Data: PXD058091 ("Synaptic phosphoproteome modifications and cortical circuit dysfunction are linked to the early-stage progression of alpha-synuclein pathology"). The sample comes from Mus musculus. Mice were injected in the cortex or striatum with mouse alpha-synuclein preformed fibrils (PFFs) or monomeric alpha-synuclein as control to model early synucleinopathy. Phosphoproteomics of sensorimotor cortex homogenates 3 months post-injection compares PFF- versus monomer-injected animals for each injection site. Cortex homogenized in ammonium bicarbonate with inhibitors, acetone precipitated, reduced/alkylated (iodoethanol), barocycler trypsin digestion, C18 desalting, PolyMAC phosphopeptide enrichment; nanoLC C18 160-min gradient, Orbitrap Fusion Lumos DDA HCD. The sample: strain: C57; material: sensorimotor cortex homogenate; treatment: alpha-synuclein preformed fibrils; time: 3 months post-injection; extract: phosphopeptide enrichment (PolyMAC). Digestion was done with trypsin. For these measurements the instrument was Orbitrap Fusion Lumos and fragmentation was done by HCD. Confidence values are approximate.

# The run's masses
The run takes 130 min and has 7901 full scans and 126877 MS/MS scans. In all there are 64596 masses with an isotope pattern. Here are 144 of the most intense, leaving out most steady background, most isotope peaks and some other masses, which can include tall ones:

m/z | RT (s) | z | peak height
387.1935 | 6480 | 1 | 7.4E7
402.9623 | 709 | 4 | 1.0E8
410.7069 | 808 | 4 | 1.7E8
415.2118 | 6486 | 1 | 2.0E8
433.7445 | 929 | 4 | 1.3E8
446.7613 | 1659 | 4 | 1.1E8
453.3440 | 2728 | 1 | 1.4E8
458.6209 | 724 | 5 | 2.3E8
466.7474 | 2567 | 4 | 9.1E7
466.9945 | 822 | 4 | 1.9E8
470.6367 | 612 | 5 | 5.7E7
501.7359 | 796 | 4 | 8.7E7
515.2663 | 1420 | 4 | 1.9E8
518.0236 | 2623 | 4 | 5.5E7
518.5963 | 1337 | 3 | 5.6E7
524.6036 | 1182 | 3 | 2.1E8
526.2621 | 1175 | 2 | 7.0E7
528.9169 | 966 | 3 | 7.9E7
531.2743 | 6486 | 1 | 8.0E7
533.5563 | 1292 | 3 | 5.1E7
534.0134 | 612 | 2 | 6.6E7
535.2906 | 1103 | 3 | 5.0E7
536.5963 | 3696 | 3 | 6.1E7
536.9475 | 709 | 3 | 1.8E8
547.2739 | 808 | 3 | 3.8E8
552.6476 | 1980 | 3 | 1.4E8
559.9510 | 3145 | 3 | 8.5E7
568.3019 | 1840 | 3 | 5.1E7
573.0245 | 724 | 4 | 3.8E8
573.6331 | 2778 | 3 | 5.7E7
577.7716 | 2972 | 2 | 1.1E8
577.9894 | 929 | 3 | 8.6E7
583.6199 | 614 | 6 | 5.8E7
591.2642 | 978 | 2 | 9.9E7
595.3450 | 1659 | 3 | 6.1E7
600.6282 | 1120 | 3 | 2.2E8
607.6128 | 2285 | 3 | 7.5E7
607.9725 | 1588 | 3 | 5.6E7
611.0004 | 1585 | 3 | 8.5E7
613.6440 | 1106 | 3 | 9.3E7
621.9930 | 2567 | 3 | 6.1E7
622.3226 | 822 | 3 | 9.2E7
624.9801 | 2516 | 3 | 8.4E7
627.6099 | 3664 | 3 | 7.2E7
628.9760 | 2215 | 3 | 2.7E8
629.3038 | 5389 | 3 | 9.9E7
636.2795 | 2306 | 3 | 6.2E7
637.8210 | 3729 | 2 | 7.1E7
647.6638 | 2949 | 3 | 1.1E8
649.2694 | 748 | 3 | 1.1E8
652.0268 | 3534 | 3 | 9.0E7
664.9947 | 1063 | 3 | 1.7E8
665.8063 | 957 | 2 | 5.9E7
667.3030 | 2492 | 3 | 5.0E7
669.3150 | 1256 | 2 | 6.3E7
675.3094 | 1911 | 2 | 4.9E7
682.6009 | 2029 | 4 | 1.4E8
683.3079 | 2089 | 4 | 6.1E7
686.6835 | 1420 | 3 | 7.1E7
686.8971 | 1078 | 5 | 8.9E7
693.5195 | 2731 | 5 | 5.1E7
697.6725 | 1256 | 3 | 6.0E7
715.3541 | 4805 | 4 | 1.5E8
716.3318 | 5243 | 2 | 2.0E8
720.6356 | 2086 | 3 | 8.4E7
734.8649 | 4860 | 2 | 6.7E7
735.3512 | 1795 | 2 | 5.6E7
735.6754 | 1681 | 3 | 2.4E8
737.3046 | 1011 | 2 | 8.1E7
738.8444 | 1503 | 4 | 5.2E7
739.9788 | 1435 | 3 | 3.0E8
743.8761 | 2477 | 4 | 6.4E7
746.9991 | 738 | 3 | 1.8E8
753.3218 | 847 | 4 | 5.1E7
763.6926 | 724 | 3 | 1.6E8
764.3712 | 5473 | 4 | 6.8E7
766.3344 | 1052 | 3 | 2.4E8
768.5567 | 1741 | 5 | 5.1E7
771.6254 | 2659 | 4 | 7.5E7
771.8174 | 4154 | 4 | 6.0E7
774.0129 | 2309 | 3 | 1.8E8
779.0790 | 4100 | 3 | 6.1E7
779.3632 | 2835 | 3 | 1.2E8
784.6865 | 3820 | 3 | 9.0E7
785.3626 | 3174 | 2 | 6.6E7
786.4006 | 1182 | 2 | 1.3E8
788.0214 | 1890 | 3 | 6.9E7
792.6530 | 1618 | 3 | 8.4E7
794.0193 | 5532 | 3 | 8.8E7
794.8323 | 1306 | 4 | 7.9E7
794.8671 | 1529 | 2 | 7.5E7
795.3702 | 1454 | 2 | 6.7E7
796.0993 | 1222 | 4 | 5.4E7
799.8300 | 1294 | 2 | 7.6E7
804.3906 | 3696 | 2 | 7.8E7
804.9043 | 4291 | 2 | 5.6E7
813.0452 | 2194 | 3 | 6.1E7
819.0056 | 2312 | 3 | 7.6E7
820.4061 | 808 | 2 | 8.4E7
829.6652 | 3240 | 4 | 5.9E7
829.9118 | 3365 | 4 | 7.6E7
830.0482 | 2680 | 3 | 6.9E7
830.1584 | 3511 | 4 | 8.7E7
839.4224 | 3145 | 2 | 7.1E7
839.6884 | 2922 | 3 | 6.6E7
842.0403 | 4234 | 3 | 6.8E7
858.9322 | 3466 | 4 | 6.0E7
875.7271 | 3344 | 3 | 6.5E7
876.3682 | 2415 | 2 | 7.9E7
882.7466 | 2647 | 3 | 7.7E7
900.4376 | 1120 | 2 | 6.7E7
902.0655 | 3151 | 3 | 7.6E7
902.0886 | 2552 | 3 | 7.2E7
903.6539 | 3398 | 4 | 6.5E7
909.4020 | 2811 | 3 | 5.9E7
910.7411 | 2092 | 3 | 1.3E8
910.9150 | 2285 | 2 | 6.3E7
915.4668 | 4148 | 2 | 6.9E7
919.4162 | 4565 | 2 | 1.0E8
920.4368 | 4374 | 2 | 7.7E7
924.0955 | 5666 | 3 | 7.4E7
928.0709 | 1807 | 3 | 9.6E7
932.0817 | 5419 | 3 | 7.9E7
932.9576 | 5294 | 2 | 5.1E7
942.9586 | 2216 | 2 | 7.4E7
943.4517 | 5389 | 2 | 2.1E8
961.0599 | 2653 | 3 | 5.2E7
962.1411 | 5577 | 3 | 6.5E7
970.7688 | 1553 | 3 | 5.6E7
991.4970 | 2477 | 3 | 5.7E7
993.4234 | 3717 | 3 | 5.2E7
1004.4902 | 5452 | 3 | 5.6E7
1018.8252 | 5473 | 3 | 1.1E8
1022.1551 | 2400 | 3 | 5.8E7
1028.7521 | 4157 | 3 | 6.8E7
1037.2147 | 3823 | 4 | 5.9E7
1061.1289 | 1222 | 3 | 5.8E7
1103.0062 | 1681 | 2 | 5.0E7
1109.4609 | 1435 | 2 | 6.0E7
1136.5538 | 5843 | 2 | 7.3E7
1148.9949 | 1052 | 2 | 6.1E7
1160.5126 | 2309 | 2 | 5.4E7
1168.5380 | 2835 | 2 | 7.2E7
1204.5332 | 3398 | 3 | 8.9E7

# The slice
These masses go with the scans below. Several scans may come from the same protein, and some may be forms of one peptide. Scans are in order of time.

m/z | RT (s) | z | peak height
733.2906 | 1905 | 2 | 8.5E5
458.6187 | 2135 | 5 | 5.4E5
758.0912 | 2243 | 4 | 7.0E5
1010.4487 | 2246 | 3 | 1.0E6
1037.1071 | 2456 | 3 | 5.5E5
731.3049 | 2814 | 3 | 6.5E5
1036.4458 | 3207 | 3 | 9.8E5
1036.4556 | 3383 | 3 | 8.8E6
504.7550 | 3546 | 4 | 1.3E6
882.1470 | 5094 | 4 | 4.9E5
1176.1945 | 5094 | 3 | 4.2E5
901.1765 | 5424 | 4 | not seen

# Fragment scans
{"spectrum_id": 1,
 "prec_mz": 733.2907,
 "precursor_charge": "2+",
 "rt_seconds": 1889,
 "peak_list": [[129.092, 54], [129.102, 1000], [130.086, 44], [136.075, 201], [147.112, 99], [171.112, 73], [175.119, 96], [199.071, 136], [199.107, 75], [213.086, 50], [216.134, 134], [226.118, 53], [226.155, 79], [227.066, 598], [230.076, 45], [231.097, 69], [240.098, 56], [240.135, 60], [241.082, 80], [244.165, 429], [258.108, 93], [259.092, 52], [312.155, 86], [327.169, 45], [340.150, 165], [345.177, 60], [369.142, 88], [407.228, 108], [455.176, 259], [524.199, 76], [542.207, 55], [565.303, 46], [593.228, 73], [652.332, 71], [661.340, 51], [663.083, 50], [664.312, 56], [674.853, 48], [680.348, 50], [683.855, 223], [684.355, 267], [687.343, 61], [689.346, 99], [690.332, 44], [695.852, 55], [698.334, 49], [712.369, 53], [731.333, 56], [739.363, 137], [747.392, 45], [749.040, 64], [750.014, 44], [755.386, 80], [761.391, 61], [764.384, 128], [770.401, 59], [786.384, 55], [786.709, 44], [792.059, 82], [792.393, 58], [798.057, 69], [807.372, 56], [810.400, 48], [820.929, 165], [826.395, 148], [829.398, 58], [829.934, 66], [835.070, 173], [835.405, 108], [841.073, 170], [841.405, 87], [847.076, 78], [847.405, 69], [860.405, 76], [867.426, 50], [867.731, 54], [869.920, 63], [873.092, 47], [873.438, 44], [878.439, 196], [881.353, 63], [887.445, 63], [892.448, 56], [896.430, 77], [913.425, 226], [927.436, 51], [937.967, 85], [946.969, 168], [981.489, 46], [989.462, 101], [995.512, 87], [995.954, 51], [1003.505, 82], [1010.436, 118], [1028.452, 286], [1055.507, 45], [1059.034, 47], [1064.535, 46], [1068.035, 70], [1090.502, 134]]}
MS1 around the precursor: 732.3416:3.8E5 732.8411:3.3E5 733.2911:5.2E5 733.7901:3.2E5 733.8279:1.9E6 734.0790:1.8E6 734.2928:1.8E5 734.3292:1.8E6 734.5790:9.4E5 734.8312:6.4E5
Fragment ions: [(129.102, "y1-H2O"), (130.086, "y1-NH3"), (136.075, "immonium Y"), (147.112, "y1"), (226.155, "y2-H2O"), (227.066, "b2-H3PO4"), (244.165, "y2"), (340.150, "b3-H3PO4"), (407.228, "y3"), (455.176, "b4-H3PO4"), (542.207, "b5-H3PO4"), (565.303, "y5"), (652.332, "y6"), (739.363, "y7"), (826.395, "y8"), (913.425, "y9"), (1010.436, "y10-H2O"), (1028.452, "y10")]
Best match: (ac)-S(ph)DLDSSSSSAYPK
Posterior probability: 0.99
From: ATP-dependent 6-phosphofructokinase, platelet type (Pfkp, Q9WUA3)

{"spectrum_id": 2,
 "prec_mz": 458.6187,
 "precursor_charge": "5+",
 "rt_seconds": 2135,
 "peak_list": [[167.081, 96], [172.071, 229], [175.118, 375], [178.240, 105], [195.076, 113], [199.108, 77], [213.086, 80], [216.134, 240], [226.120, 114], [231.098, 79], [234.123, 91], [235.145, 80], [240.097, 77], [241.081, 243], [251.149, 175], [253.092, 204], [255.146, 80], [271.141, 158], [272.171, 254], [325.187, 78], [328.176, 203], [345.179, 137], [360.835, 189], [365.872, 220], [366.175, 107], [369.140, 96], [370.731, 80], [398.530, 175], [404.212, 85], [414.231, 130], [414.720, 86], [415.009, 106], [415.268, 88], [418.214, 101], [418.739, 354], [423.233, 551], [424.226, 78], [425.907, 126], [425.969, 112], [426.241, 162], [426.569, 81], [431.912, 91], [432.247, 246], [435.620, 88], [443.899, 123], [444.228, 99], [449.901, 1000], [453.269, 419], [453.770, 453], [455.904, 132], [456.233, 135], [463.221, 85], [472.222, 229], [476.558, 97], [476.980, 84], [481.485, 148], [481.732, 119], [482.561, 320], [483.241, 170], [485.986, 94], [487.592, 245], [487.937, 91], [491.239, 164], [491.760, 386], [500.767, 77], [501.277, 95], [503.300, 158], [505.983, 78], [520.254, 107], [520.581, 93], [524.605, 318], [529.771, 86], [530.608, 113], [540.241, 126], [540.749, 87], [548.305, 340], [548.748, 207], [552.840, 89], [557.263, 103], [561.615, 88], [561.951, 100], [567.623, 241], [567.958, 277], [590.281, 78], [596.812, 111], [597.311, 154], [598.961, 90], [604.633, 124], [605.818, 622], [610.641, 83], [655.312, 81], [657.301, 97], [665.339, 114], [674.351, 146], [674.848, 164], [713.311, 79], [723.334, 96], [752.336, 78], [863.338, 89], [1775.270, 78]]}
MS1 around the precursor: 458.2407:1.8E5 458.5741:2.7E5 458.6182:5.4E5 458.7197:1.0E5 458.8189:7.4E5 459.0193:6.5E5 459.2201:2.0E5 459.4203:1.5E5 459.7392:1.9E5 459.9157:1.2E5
Fragment ions: none
Best match: no confident match

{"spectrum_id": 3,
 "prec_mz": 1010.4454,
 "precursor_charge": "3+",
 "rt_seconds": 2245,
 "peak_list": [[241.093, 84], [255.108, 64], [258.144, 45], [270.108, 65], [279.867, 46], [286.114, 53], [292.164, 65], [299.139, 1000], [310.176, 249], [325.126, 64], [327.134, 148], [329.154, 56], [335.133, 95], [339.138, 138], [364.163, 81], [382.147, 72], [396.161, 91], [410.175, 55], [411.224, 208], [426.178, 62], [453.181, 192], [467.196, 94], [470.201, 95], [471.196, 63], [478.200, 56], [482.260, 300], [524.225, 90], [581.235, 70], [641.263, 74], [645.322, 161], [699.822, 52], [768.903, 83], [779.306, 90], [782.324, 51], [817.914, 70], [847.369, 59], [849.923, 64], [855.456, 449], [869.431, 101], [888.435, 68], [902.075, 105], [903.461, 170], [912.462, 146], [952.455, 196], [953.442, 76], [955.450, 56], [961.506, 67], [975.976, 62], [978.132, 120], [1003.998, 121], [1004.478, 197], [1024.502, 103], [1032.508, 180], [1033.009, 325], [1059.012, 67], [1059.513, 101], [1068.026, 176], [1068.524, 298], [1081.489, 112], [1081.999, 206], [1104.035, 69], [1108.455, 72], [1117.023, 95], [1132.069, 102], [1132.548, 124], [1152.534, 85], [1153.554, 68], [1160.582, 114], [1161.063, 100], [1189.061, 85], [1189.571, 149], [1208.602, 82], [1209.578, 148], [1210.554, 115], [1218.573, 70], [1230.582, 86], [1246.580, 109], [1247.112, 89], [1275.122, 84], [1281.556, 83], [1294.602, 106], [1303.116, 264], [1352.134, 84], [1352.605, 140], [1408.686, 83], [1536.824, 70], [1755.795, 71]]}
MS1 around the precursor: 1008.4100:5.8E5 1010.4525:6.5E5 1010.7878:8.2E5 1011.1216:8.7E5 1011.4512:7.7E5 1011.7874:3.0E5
Fragment ions: [(270.108, "internal-PGD"), (292.164, "y2-H2O"), (299.139, "a2"), (310.176, "y2"), (327.134, "b2"), (335.133, "internal-YGGG"), (411.224, "y3"), (482.260, "y4"), (645.322, "y5"), (768.903, "y14-H3PO4^2+"), (779.306, "b10-H2O"), (817.914, "y14^2+"), (855.456, "y7"), (903.461, "y17-H3PO4^2+"), (952.455, "y17^2+"), (1003.998, "y20-H3PO4^2+"), (1032.508, "y21-H3PO4^2+"), (1033.009, "y21-H3PO4^2+ iso1"), (1068.026, "y22-H3PO4^2+"), (1068.524, "y22-H3PO4^2+ iso1"), (1081.489, "y21^2+"), (1081.999, "y21^2+ iso1"), (1108.455, "b15-H2O"), (1117.023, "y22^2+"), (1132.069, "y24-H3PO4^2+"), (1152.534, "y23^2+"), (1160.582, "y25-H3PO4^2+"), (1189.061, "y26-H3PO4^2+"), (1189.571, "y26-H3PO4^2+ iso1"), (1209.578, "y25^2+"), (1303.116, "y30-H3PO4^2+"), (1352.134, "y30^2+"), (1536.824, "y14-H3PO4")]
Best match: YYGGGGGGGAAGGGSPGDKAEGRAS(ph)PLYATYK
Posterior probability: 0.90
From: Brain-enriched guanylate kinase-associated protein (Begain, Q68EF6)

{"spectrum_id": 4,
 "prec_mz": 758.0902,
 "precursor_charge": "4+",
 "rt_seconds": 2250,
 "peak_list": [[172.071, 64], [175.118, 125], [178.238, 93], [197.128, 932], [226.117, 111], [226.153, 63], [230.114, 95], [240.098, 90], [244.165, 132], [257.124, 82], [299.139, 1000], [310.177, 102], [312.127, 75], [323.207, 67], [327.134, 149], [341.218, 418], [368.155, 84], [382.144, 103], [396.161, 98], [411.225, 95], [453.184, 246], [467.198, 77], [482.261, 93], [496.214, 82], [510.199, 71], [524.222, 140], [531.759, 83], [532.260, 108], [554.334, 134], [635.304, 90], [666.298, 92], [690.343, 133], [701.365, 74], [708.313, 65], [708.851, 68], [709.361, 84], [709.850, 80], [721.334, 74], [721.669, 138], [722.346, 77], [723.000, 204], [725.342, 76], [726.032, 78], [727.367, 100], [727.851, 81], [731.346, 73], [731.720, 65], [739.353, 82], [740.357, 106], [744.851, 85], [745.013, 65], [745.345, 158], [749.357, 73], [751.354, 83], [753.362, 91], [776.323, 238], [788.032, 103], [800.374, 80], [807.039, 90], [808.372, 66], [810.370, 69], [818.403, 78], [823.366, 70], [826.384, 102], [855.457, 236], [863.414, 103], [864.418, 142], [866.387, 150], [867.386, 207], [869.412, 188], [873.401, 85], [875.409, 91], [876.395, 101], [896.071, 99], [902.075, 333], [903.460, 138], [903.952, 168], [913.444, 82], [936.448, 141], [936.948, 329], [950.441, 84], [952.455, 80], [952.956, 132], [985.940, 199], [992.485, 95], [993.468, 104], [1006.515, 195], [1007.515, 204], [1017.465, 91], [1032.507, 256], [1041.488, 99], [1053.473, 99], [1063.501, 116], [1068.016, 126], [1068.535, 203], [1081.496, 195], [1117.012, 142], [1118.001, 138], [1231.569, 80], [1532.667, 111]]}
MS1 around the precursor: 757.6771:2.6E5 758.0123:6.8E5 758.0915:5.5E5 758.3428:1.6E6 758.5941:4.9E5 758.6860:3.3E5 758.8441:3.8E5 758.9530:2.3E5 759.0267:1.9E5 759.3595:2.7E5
Same neutral mass as scan 3, in a different charge state and at about the same time. The peaks in common include that scan's b2, y2, y3, y4, y7, y17^2+, y21^2+ and y22^2+.
Fragment ions: [(172.071, "internal-GGG"), (257.124, "internal-GGAA"), (299.139, "a2"), (310.177, "y2"), (327.134, "b2"), (411.225, "y3"), (482.261, "y4"), (635.304, "y17^3+"), (721.334, "y21^3+"), (721.669, "y21^3+ iso1"), (744.851, "y13-H2O^2+"), (745.013, "y22^3+"), (745.345, "y13-NH3^2+"), (855.457, "y7"), (875.409, "y15^2+"), (903.460, "y17-H3PO4^2+"), (952.455, "y17^2+"), (952.956, "y17^2+ iso1"), (1032.507, "y21-H3PO4^2+"), (1068.016, "y22-H3PO4^2+"), (1081.496, "y21^2+"), (1117.012, "y22^2+"), (1231.569, "y10-H2O")]
Best match: YYGGGGGGGAAGGGSPGDKAEGRAS(ph)PLYATYK
Posterior probability: 0.90
From: Brain-enriched guanylate kinase-associated protein (Begain, Q68EF6)

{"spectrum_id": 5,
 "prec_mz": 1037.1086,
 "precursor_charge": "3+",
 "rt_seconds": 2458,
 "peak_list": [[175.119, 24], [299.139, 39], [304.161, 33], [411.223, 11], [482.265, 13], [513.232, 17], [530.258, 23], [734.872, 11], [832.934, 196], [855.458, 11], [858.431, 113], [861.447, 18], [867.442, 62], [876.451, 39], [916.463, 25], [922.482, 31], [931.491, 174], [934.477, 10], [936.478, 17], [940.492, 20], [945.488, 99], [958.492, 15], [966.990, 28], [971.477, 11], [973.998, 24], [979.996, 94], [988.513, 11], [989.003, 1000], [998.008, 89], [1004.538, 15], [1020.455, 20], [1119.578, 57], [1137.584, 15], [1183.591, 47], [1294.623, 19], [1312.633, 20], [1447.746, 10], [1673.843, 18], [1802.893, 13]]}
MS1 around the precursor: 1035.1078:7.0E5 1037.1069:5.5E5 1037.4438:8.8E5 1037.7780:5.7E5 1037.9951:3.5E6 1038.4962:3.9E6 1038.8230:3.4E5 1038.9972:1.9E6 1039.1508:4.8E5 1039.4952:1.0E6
Fragment ions: [(299.139, "a2"), (411.223, "y3"), (482.265, "y4"), (855.458, "y7")]
Best match: YYGGGGGGGAAGGGS(ph)PGDKAEGRAS(ph)PLYATYK
Posterior probability: 0.45
Could also be: YY(ph)GGGGGGGAAGGGSPGDKAEGRAS(ph)PLYATYK [0.10]
From: Brain-enriched guanylate kinase-associated protein (Begain, Q68EF6), if the peptide is right

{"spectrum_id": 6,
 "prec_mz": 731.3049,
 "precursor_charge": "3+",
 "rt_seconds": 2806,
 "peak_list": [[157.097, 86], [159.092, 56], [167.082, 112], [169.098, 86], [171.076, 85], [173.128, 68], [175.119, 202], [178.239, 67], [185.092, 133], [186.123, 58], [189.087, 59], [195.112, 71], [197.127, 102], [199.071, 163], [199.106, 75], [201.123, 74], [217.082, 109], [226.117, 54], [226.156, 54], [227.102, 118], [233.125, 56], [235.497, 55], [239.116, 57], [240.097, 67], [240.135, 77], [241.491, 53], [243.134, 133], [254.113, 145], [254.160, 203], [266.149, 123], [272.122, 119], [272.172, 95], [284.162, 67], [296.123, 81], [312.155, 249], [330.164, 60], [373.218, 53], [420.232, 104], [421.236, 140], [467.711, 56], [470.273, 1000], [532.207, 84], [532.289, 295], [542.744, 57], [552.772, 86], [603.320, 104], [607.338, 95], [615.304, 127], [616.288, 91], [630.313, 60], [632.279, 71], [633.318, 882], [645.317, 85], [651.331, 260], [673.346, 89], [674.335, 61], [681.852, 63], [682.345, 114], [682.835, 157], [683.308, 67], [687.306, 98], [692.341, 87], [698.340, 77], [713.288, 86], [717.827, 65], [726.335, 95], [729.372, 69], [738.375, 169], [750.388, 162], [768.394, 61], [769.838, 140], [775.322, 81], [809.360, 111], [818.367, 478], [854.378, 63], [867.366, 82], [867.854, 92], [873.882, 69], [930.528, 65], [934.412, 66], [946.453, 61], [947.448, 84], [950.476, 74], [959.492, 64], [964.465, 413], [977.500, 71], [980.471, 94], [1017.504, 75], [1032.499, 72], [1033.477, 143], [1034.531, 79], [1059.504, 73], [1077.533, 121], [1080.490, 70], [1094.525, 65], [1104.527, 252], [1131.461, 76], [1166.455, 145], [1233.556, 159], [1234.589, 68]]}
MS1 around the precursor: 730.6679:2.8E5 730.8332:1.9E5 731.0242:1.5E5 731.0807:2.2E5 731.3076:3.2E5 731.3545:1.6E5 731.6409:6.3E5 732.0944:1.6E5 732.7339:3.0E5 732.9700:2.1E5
Fragment ions: [(175.119, "y1"), (189.087, "a2"), (199.071, "b2-H2O"), (217.082, "b2"), (254.113, "internal-PSS-H2O"), (272.122, "internal-PSS"), (312.155, "b3-H2O"), (330.164, "b3"), (373.218, "y3"), (470.273, "y4"), (532.207, "internal-PSSME"), (552.772, "y10-H3PO4^2+"), (607.338, "y5"), (726.335, "y13-H3PO4^2+"), (738.375, "y6"), (769.838, "y14-H3PO4^2+"), (775.322, "y13^2+"), (818.367, "y15-H3PO4^2+"), (867.366, "y15^2+"), (946.453, "y8-H2O"), (947.448, "y8-NH3"), (964.465, "y8"), (1033.477, "y9-H3PO4"), (1104.527, "y10-H3PO4"), (1131.461, "y9"), (1233.556, "y11-H3PO4")]
Best match: ESLEPSSMEAS(ph)PEMHPPTR
Posterior probability: 0.99
From: Brain-enriched guanylate kinase-associated protein (Begain, Q68EF6)

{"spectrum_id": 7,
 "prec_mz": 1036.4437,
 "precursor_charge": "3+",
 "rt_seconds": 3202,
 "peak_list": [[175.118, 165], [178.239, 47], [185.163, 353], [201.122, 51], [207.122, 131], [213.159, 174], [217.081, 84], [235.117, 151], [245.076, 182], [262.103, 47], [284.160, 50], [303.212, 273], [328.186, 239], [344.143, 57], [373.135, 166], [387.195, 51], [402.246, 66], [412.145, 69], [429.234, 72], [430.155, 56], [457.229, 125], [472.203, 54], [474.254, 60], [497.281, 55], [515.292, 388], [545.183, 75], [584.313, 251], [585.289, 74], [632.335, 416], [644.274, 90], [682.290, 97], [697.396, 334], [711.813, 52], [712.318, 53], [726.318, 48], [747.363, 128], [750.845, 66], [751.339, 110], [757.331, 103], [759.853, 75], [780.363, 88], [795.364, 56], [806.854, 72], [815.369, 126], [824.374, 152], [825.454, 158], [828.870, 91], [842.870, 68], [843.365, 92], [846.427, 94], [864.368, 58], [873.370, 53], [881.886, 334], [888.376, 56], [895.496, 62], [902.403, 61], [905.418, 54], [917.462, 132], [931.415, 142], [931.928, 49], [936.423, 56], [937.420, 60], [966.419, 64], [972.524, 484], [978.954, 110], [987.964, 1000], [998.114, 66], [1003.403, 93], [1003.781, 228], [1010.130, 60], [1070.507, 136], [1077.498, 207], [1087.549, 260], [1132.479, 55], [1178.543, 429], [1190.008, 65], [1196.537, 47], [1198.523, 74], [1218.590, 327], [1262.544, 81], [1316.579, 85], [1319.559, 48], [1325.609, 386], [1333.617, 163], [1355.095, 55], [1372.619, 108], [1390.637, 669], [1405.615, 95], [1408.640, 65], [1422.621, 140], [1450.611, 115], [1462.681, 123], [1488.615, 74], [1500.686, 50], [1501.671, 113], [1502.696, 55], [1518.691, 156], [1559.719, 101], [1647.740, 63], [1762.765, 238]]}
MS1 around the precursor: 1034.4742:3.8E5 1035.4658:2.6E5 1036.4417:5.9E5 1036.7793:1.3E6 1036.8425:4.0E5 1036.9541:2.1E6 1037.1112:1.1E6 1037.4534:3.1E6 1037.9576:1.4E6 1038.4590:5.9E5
Fragment ions: [(175.118, "y1"), (201.122, "b2"), (284.160, "b3-H2O"), (402.246, "y3"), (457.229, "internal-RHY"), (632.335, "y5"), (644.274, "b12-H3PO4^2+"), (747.363, "y6"), (780.363, "y13^2+"), (842.870, "b15-H3PO4^2+"), (843.365, "b15-H3PO4^2+ iso1"), (846.427, "y7"), (917.462, "y8"), (1003.781, "prec-H3PO4^3+"), (1077.498, "y9"), (1178.543, "y10"), (1190.008, "y19-NH3^2+"), (1198.523, "y19^2+"), (1325.609, "y11"), (1450.611, "b13-H3PO4"), (1462.681, "y12"), (1488.615, "y25-H2O^2+"), (1559.719, "y13")]
Best match: ISTAS(ph)GDGRHYC(cam)YPHFTC(cam)AVDTENIR
Posterior probability: 0.55
Could also be: IST(ph)ASGDGRHYC(cam)YPHFTC(cam)AVDTENIR [0.35]; IS(ph)TASGDGRHYC(cam)YPHFTC(cam)AVDTENIR [0.10]
From: Guanine nucleotide-binding protein G(s) subunit alpha isoforms XLas (Gnas, Q6R0H7)

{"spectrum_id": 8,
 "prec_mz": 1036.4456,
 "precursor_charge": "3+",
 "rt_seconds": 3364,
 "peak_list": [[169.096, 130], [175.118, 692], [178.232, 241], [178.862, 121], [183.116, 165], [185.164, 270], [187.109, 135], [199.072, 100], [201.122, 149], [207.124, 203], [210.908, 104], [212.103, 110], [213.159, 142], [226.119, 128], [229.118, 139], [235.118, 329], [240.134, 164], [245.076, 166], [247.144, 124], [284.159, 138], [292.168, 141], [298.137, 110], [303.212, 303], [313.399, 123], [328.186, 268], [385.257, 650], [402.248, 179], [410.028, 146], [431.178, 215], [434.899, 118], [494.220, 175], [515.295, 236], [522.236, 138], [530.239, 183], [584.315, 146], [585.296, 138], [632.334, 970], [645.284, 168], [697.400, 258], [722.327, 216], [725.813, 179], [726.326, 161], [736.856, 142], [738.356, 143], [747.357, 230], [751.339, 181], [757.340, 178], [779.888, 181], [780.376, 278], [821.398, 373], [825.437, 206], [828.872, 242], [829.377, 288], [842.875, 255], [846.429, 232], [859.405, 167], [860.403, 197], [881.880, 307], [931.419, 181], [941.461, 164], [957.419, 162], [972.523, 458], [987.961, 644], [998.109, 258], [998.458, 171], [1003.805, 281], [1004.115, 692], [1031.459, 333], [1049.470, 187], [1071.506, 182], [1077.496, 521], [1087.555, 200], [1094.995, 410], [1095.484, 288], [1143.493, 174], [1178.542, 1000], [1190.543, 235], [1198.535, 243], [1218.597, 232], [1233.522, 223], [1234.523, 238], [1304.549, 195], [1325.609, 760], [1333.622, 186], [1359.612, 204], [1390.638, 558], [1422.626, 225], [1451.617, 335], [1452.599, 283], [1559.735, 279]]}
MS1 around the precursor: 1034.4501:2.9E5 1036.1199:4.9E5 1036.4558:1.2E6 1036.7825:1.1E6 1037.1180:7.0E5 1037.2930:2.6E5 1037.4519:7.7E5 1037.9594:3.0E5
Fragment ions: [(175.118, "y1"), (201.122, "b2"), (284.159, "b3-H2O"), (402.248, "y3"), (632.334, "y5"), (725.813, "b13-H3PO4^2+"), (747.357, "y6"), (842.875, "b15-H3PO4^2+"), (846.429, "y7"), (1077.496, "y9"), (1178.542, "y10"), (1198.535, "y19^2+"), (1304.549, "b23-H3PO4^2+"), (1325.609, "y11"), (1559.735, "y13")]
Best match: ISTAS(ph)GDGRHYC(cam)YPHFTC(cam)AVDTENIR
Posterior probability: 0.45
Could also be: IST(ph)ASGDGRHYC(cam)YPHFTC(cam)AVDTENIR [0.35]; IS(ph)TASGDGRHYC(cam)YPHFTC(cam)AVDTENIR [0.10]
From: Guanine nucleotide-binding protein G(s) subunit alpha isoforms XLas (Gnas, Q6R0H7)

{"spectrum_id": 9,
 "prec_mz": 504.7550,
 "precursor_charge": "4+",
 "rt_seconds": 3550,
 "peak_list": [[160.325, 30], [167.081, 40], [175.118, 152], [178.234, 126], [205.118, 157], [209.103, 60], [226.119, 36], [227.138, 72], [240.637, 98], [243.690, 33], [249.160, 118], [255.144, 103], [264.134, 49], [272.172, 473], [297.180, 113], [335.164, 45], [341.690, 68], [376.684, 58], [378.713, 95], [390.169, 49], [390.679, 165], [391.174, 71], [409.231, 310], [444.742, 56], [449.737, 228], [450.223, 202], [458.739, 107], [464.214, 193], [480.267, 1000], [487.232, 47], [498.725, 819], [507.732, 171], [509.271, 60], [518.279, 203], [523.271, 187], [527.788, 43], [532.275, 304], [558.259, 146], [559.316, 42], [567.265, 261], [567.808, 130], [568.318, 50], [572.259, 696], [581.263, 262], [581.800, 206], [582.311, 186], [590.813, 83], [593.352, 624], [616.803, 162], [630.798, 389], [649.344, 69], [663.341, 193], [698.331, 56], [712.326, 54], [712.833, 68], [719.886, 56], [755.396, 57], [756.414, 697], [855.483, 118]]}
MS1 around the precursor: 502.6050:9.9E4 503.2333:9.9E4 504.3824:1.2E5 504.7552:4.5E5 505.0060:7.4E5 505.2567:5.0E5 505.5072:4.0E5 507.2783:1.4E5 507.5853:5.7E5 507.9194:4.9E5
Fragment ions: [(175.118, "y1"), (205.118, "y3^2+"), (209.103, "internal-AH"), (227.138, "b4-H3PO4^2+"), (240.637, "y4^2+"), (255.144, "y2-NH3"), (272.172, "y2"), (297.180, "y5^2+"), (341.690, "b6-H3PO4^2+"), (378.713, "y6^2+"), (390.679, "b6^2+"), (409.231, "y3"), (458.739, "b8-H3PO4^2+"), (464.214, "b7^2+"), (480.267, "y4"), (498.725, "b8-H2O^2+"), (507.732, "b8^2+"), (532.275, "b9-H3PO4^2+"), (572.259, "b9-H2O^2+"), (581.263, "b9^2+"), (593.352, "y5"), (630.798, "b10^2+"), (663.341, "b11-H3PO4^2+"), (712.326, "b11^2+"), (712.833, "b11^2+ iso1"), (719.886, "b12-H3PO4^2+"), (755.396, "b13-H3PO4^2+"), (756.414, "y6"), (855.483, "y7")]
Best match: RRAS(ph)TQFSFVYLAHPR
Posterior probability: 0.90
Could also be: RRAST(ph)QFSFVYLAHPR [0.10]
From: DmX-like protein 2 (Dmxl2, Q8BPN8)

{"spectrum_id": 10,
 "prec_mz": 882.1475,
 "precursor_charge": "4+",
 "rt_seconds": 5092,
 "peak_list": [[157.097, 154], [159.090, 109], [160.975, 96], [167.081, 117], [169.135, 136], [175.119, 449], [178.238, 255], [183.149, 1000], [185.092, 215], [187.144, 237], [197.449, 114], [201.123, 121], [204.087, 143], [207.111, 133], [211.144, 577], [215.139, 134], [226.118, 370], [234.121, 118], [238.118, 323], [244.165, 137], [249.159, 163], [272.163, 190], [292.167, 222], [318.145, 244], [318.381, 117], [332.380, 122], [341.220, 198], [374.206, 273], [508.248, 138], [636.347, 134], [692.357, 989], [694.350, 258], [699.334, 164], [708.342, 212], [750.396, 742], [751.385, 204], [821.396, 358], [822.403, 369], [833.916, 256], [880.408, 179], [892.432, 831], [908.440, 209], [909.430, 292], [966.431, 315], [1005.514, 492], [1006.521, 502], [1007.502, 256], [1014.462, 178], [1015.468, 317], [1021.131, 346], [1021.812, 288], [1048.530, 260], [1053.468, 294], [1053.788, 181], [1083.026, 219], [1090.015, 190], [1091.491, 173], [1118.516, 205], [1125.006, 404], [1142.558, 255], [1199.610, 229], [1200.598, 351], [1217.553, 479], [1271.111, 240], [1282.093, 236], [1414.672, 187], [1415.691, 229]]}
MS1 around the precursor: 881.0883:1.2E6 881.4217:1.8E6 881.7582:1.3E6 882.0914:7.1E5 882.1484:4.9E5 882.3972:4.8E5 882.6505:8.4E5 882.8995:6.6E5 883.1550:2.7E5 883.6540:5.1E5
Fragment ions: [(175.119, "y1"), (238.118, "b3-H3PO4"), (374.206, "internal-PLY"), (692.357, "y5"), (699.334, "b13-H3PO4^2+"), (821.396, "y6"), (822.403, "y6 iso1"), (892.432, "y7"), (1005.514, "y8"), (1006.521, "y8 iso1"), (1048.530, "b10-H3PO4"), (1142.558, "y9"), (1199.610, "y10"), (1217.553, "y22-NH3^2+"), (1414.672, "y12")]
Best match: AS(ph)PLYATYKADSFSEGDDLSQGHLAEPC(cam)FLR
Posterior probability: 0.40
Could also be: ASPLYATYKADSFS(ph)EGDDLSQGHLAEPC(cam)FLR [0.20]; ASPLYATYKADS(ph)FSEGDDLSQGHLAEPC(cam)FLR [0.10]; ASPLYAT(ph)YKADSFSEGDDLSQGHLAEPC(cam)FLR [0.05]
From: Brain-enriched guanylate kinase-associated protein (Begain, Q68EF6), if the peptide is right

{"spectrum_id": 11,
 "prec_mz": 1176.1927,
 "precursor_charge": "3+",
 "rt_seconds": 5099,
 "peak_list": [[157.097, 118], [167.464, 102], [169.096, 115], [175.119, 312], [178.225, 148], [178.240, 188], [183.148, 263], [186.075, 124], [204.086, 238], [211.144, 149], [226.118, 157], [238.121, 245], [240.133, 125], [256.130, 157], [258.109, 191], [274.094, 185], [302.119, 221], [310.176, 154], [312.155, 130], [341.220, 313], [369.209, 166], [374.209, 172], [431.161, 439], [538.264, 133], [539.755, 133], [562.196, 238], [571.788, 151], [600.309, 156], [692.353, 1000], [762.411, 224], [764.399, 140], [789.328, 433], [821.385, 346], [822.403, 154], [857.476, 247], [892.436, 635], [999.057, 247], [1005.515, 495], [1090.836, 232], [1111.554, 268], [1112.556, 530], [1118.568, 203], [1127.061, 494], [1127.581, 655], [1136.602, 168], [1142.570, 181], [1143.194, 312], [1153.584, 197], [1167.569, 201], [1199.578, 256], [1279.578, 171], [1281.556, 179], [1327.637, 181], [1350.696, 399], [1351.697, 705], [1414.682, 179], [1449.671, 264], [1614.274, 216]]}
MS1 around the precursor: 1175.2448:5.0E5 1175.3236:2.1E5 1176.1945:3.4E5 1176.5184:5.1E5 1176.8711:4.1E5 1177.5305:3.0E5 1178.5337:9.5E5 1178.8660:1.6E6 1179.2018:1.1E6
Fragment ions: [(175.119, "y1"), (238.121, "b3-H2O"), (256.130, "b3"), (341.220, "a4"), (369.209, "b4"), (374.209, "internal-PLY"), (571.788, "y9^2+"), (600.309, "y10^2+"), (692.353, "y5"), (764.399, "y13^2+"), (821.385, "y6"), (892.436, "y7"), (1005.515, "y8"), (1142.570, "y9"), (1143.194, "prec-H3PO4^3+"), (1199.578, "y10"), (1327.637, "y11"), (1414.682, "y12")]
Best match: ASPLYAT(ph)YKADSFSEGDDLSQGHLAEPC(cam)FLR picked at isotope +1
Posterior probability: 0.30
Could also be: ASPLYATYKADS(ph)FSEGDDLSQGHLAEPC(cam)FLR picked at isotope +1 [0.30]; ASPLYATYKADSFS(ph)EGDDLSQGHLAEPC(cam)FLR picked at isotope +1 [0.20]
From: Brain-enriched guanylate kinase-associated protein (Begain, Q68EF6), if the peptide is right

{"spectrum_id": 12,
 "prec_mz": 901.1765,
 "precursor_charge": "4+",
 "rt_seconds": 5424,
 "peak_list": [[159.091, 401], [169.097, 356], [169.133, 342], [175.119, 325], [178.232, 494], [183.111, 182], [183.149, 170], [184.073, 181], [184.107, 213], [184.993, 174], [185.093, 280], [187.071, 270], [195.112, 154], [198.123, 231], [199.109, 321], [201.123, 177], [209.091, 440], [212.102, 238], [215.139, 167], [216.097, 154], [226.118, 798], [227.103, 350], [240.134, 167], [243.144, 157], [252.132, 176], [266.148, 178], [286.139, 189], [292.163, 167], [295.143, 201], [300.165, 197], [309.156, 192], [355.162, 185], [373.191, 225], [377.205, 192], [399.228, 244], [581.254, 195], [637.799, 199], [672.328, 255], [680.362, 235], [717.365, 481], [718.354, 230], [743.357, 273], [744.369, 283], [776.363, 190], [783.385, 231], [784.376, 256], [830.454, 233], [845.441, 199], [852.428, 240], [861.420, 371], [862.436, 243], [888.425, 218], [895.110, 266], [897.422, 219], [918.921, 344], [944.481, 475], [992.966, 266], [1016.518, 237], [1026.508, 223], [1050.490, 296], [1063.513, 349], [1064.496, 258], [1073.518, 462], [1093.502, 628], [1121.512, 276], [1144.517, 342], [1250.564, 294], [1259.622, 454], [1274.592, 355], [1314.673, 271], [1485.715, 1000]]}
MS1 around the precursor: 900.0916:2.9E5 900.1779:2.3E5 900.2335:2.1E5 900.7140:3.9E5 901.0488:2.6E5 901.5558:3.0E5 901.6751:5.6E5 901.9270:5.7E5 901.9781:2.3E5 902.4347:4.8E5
Fragment ions: [(159.091, "immonium W"), (175.119, "y1"), (226.118, "b2-NH3"), (243.144, "b2"), (300.165, "b3"), (672.328, "b13-H2O^2+"), (717.365, "y6"), (743.357, "y12^2+"), (830.454, "y7"), (944.481, "y8"), (1050.490, "b19-NH3^2+"), (1063.513, "y17^2+"), (1073.518, "y9"), (1259.622, "y10"), (1485.715, "y12")]
Best match: NKGPS(ph)PVSSEGIKDFFSMKPEWENLNQSNVR
Posterior probability: 0.55
Could also be: NKGPSPVSS(ph)EGIKDFFSMKPEWENLNQSNVR [0.15]; NKGPSPVS(ph)SEGIKDFFSMKPEWENLNQSNVR [0.15]
From: Solute carrier family 12 member 5 (Slc12a5, Q91V14)

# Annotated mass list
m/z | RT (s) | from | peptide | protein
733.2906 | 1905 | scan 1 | (ac)-S(ph)DLDSSSSSAYPK | Pfkp
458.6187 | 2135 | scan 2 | not assigned | -
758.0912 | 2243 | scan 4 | YYGGGGGGGAAGGGSPGDKAEGRAS(ph)PLYATYK | Begain
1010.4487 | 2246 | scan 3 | YYGGGGGGGAAGGGSPGDKAEGRAS(ph)PLYATYK | Begain
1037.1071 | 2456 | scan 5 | YYGGGGGGGAAGGGS(ph)PGDKAEGRAS(ph)PLYATYK (only a guess) | Begain, if the peptide is right
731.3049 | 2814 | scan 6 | ESLEPSSMEAS(ph)PEMHPPTR | Begain
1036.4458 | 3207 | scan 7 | ISTAS(ph)GDGRHYC(cam)YPHFTC(cam)AVDTENIR (site uncertain) | Gnas
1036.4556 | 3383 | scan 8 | ISTAS(ph)GDGRHYC(cam)YPHFTC(cam)AVDTENIR (site uncertain) | Gnas
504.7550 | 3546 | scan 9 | RRAS(ph)TQFSFVYLAHPR (site uncertain) | Dmxl2
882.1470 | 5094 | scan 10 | AS(ph)PLYATYKADSFSEGDDLSQGHLAEPC(cam)FLR (only a guess) | Begain, if the peptide is right
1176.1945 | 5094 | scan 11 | ASPLYAT(ph)YKADSFSEGDDLSQGHLAEPC(cam)FLR picked at isotope +1 (only a guess) | Begain, if the peptide is right
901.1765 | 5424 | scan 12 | NKGPS(ph)PVSSEGIKDFFSMKPEWENLNQSNVR (site uncertain) | Slc12a5

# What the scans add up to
- Scans 3, 4 and 6: 2 peptides of Brain-enriched guanylate kinase-associated protein (Begain, Q68EF6). These scans cover residues 449-480 and 550-568 of its 600 residues. Scans 5, 10 and 11 may belong here too.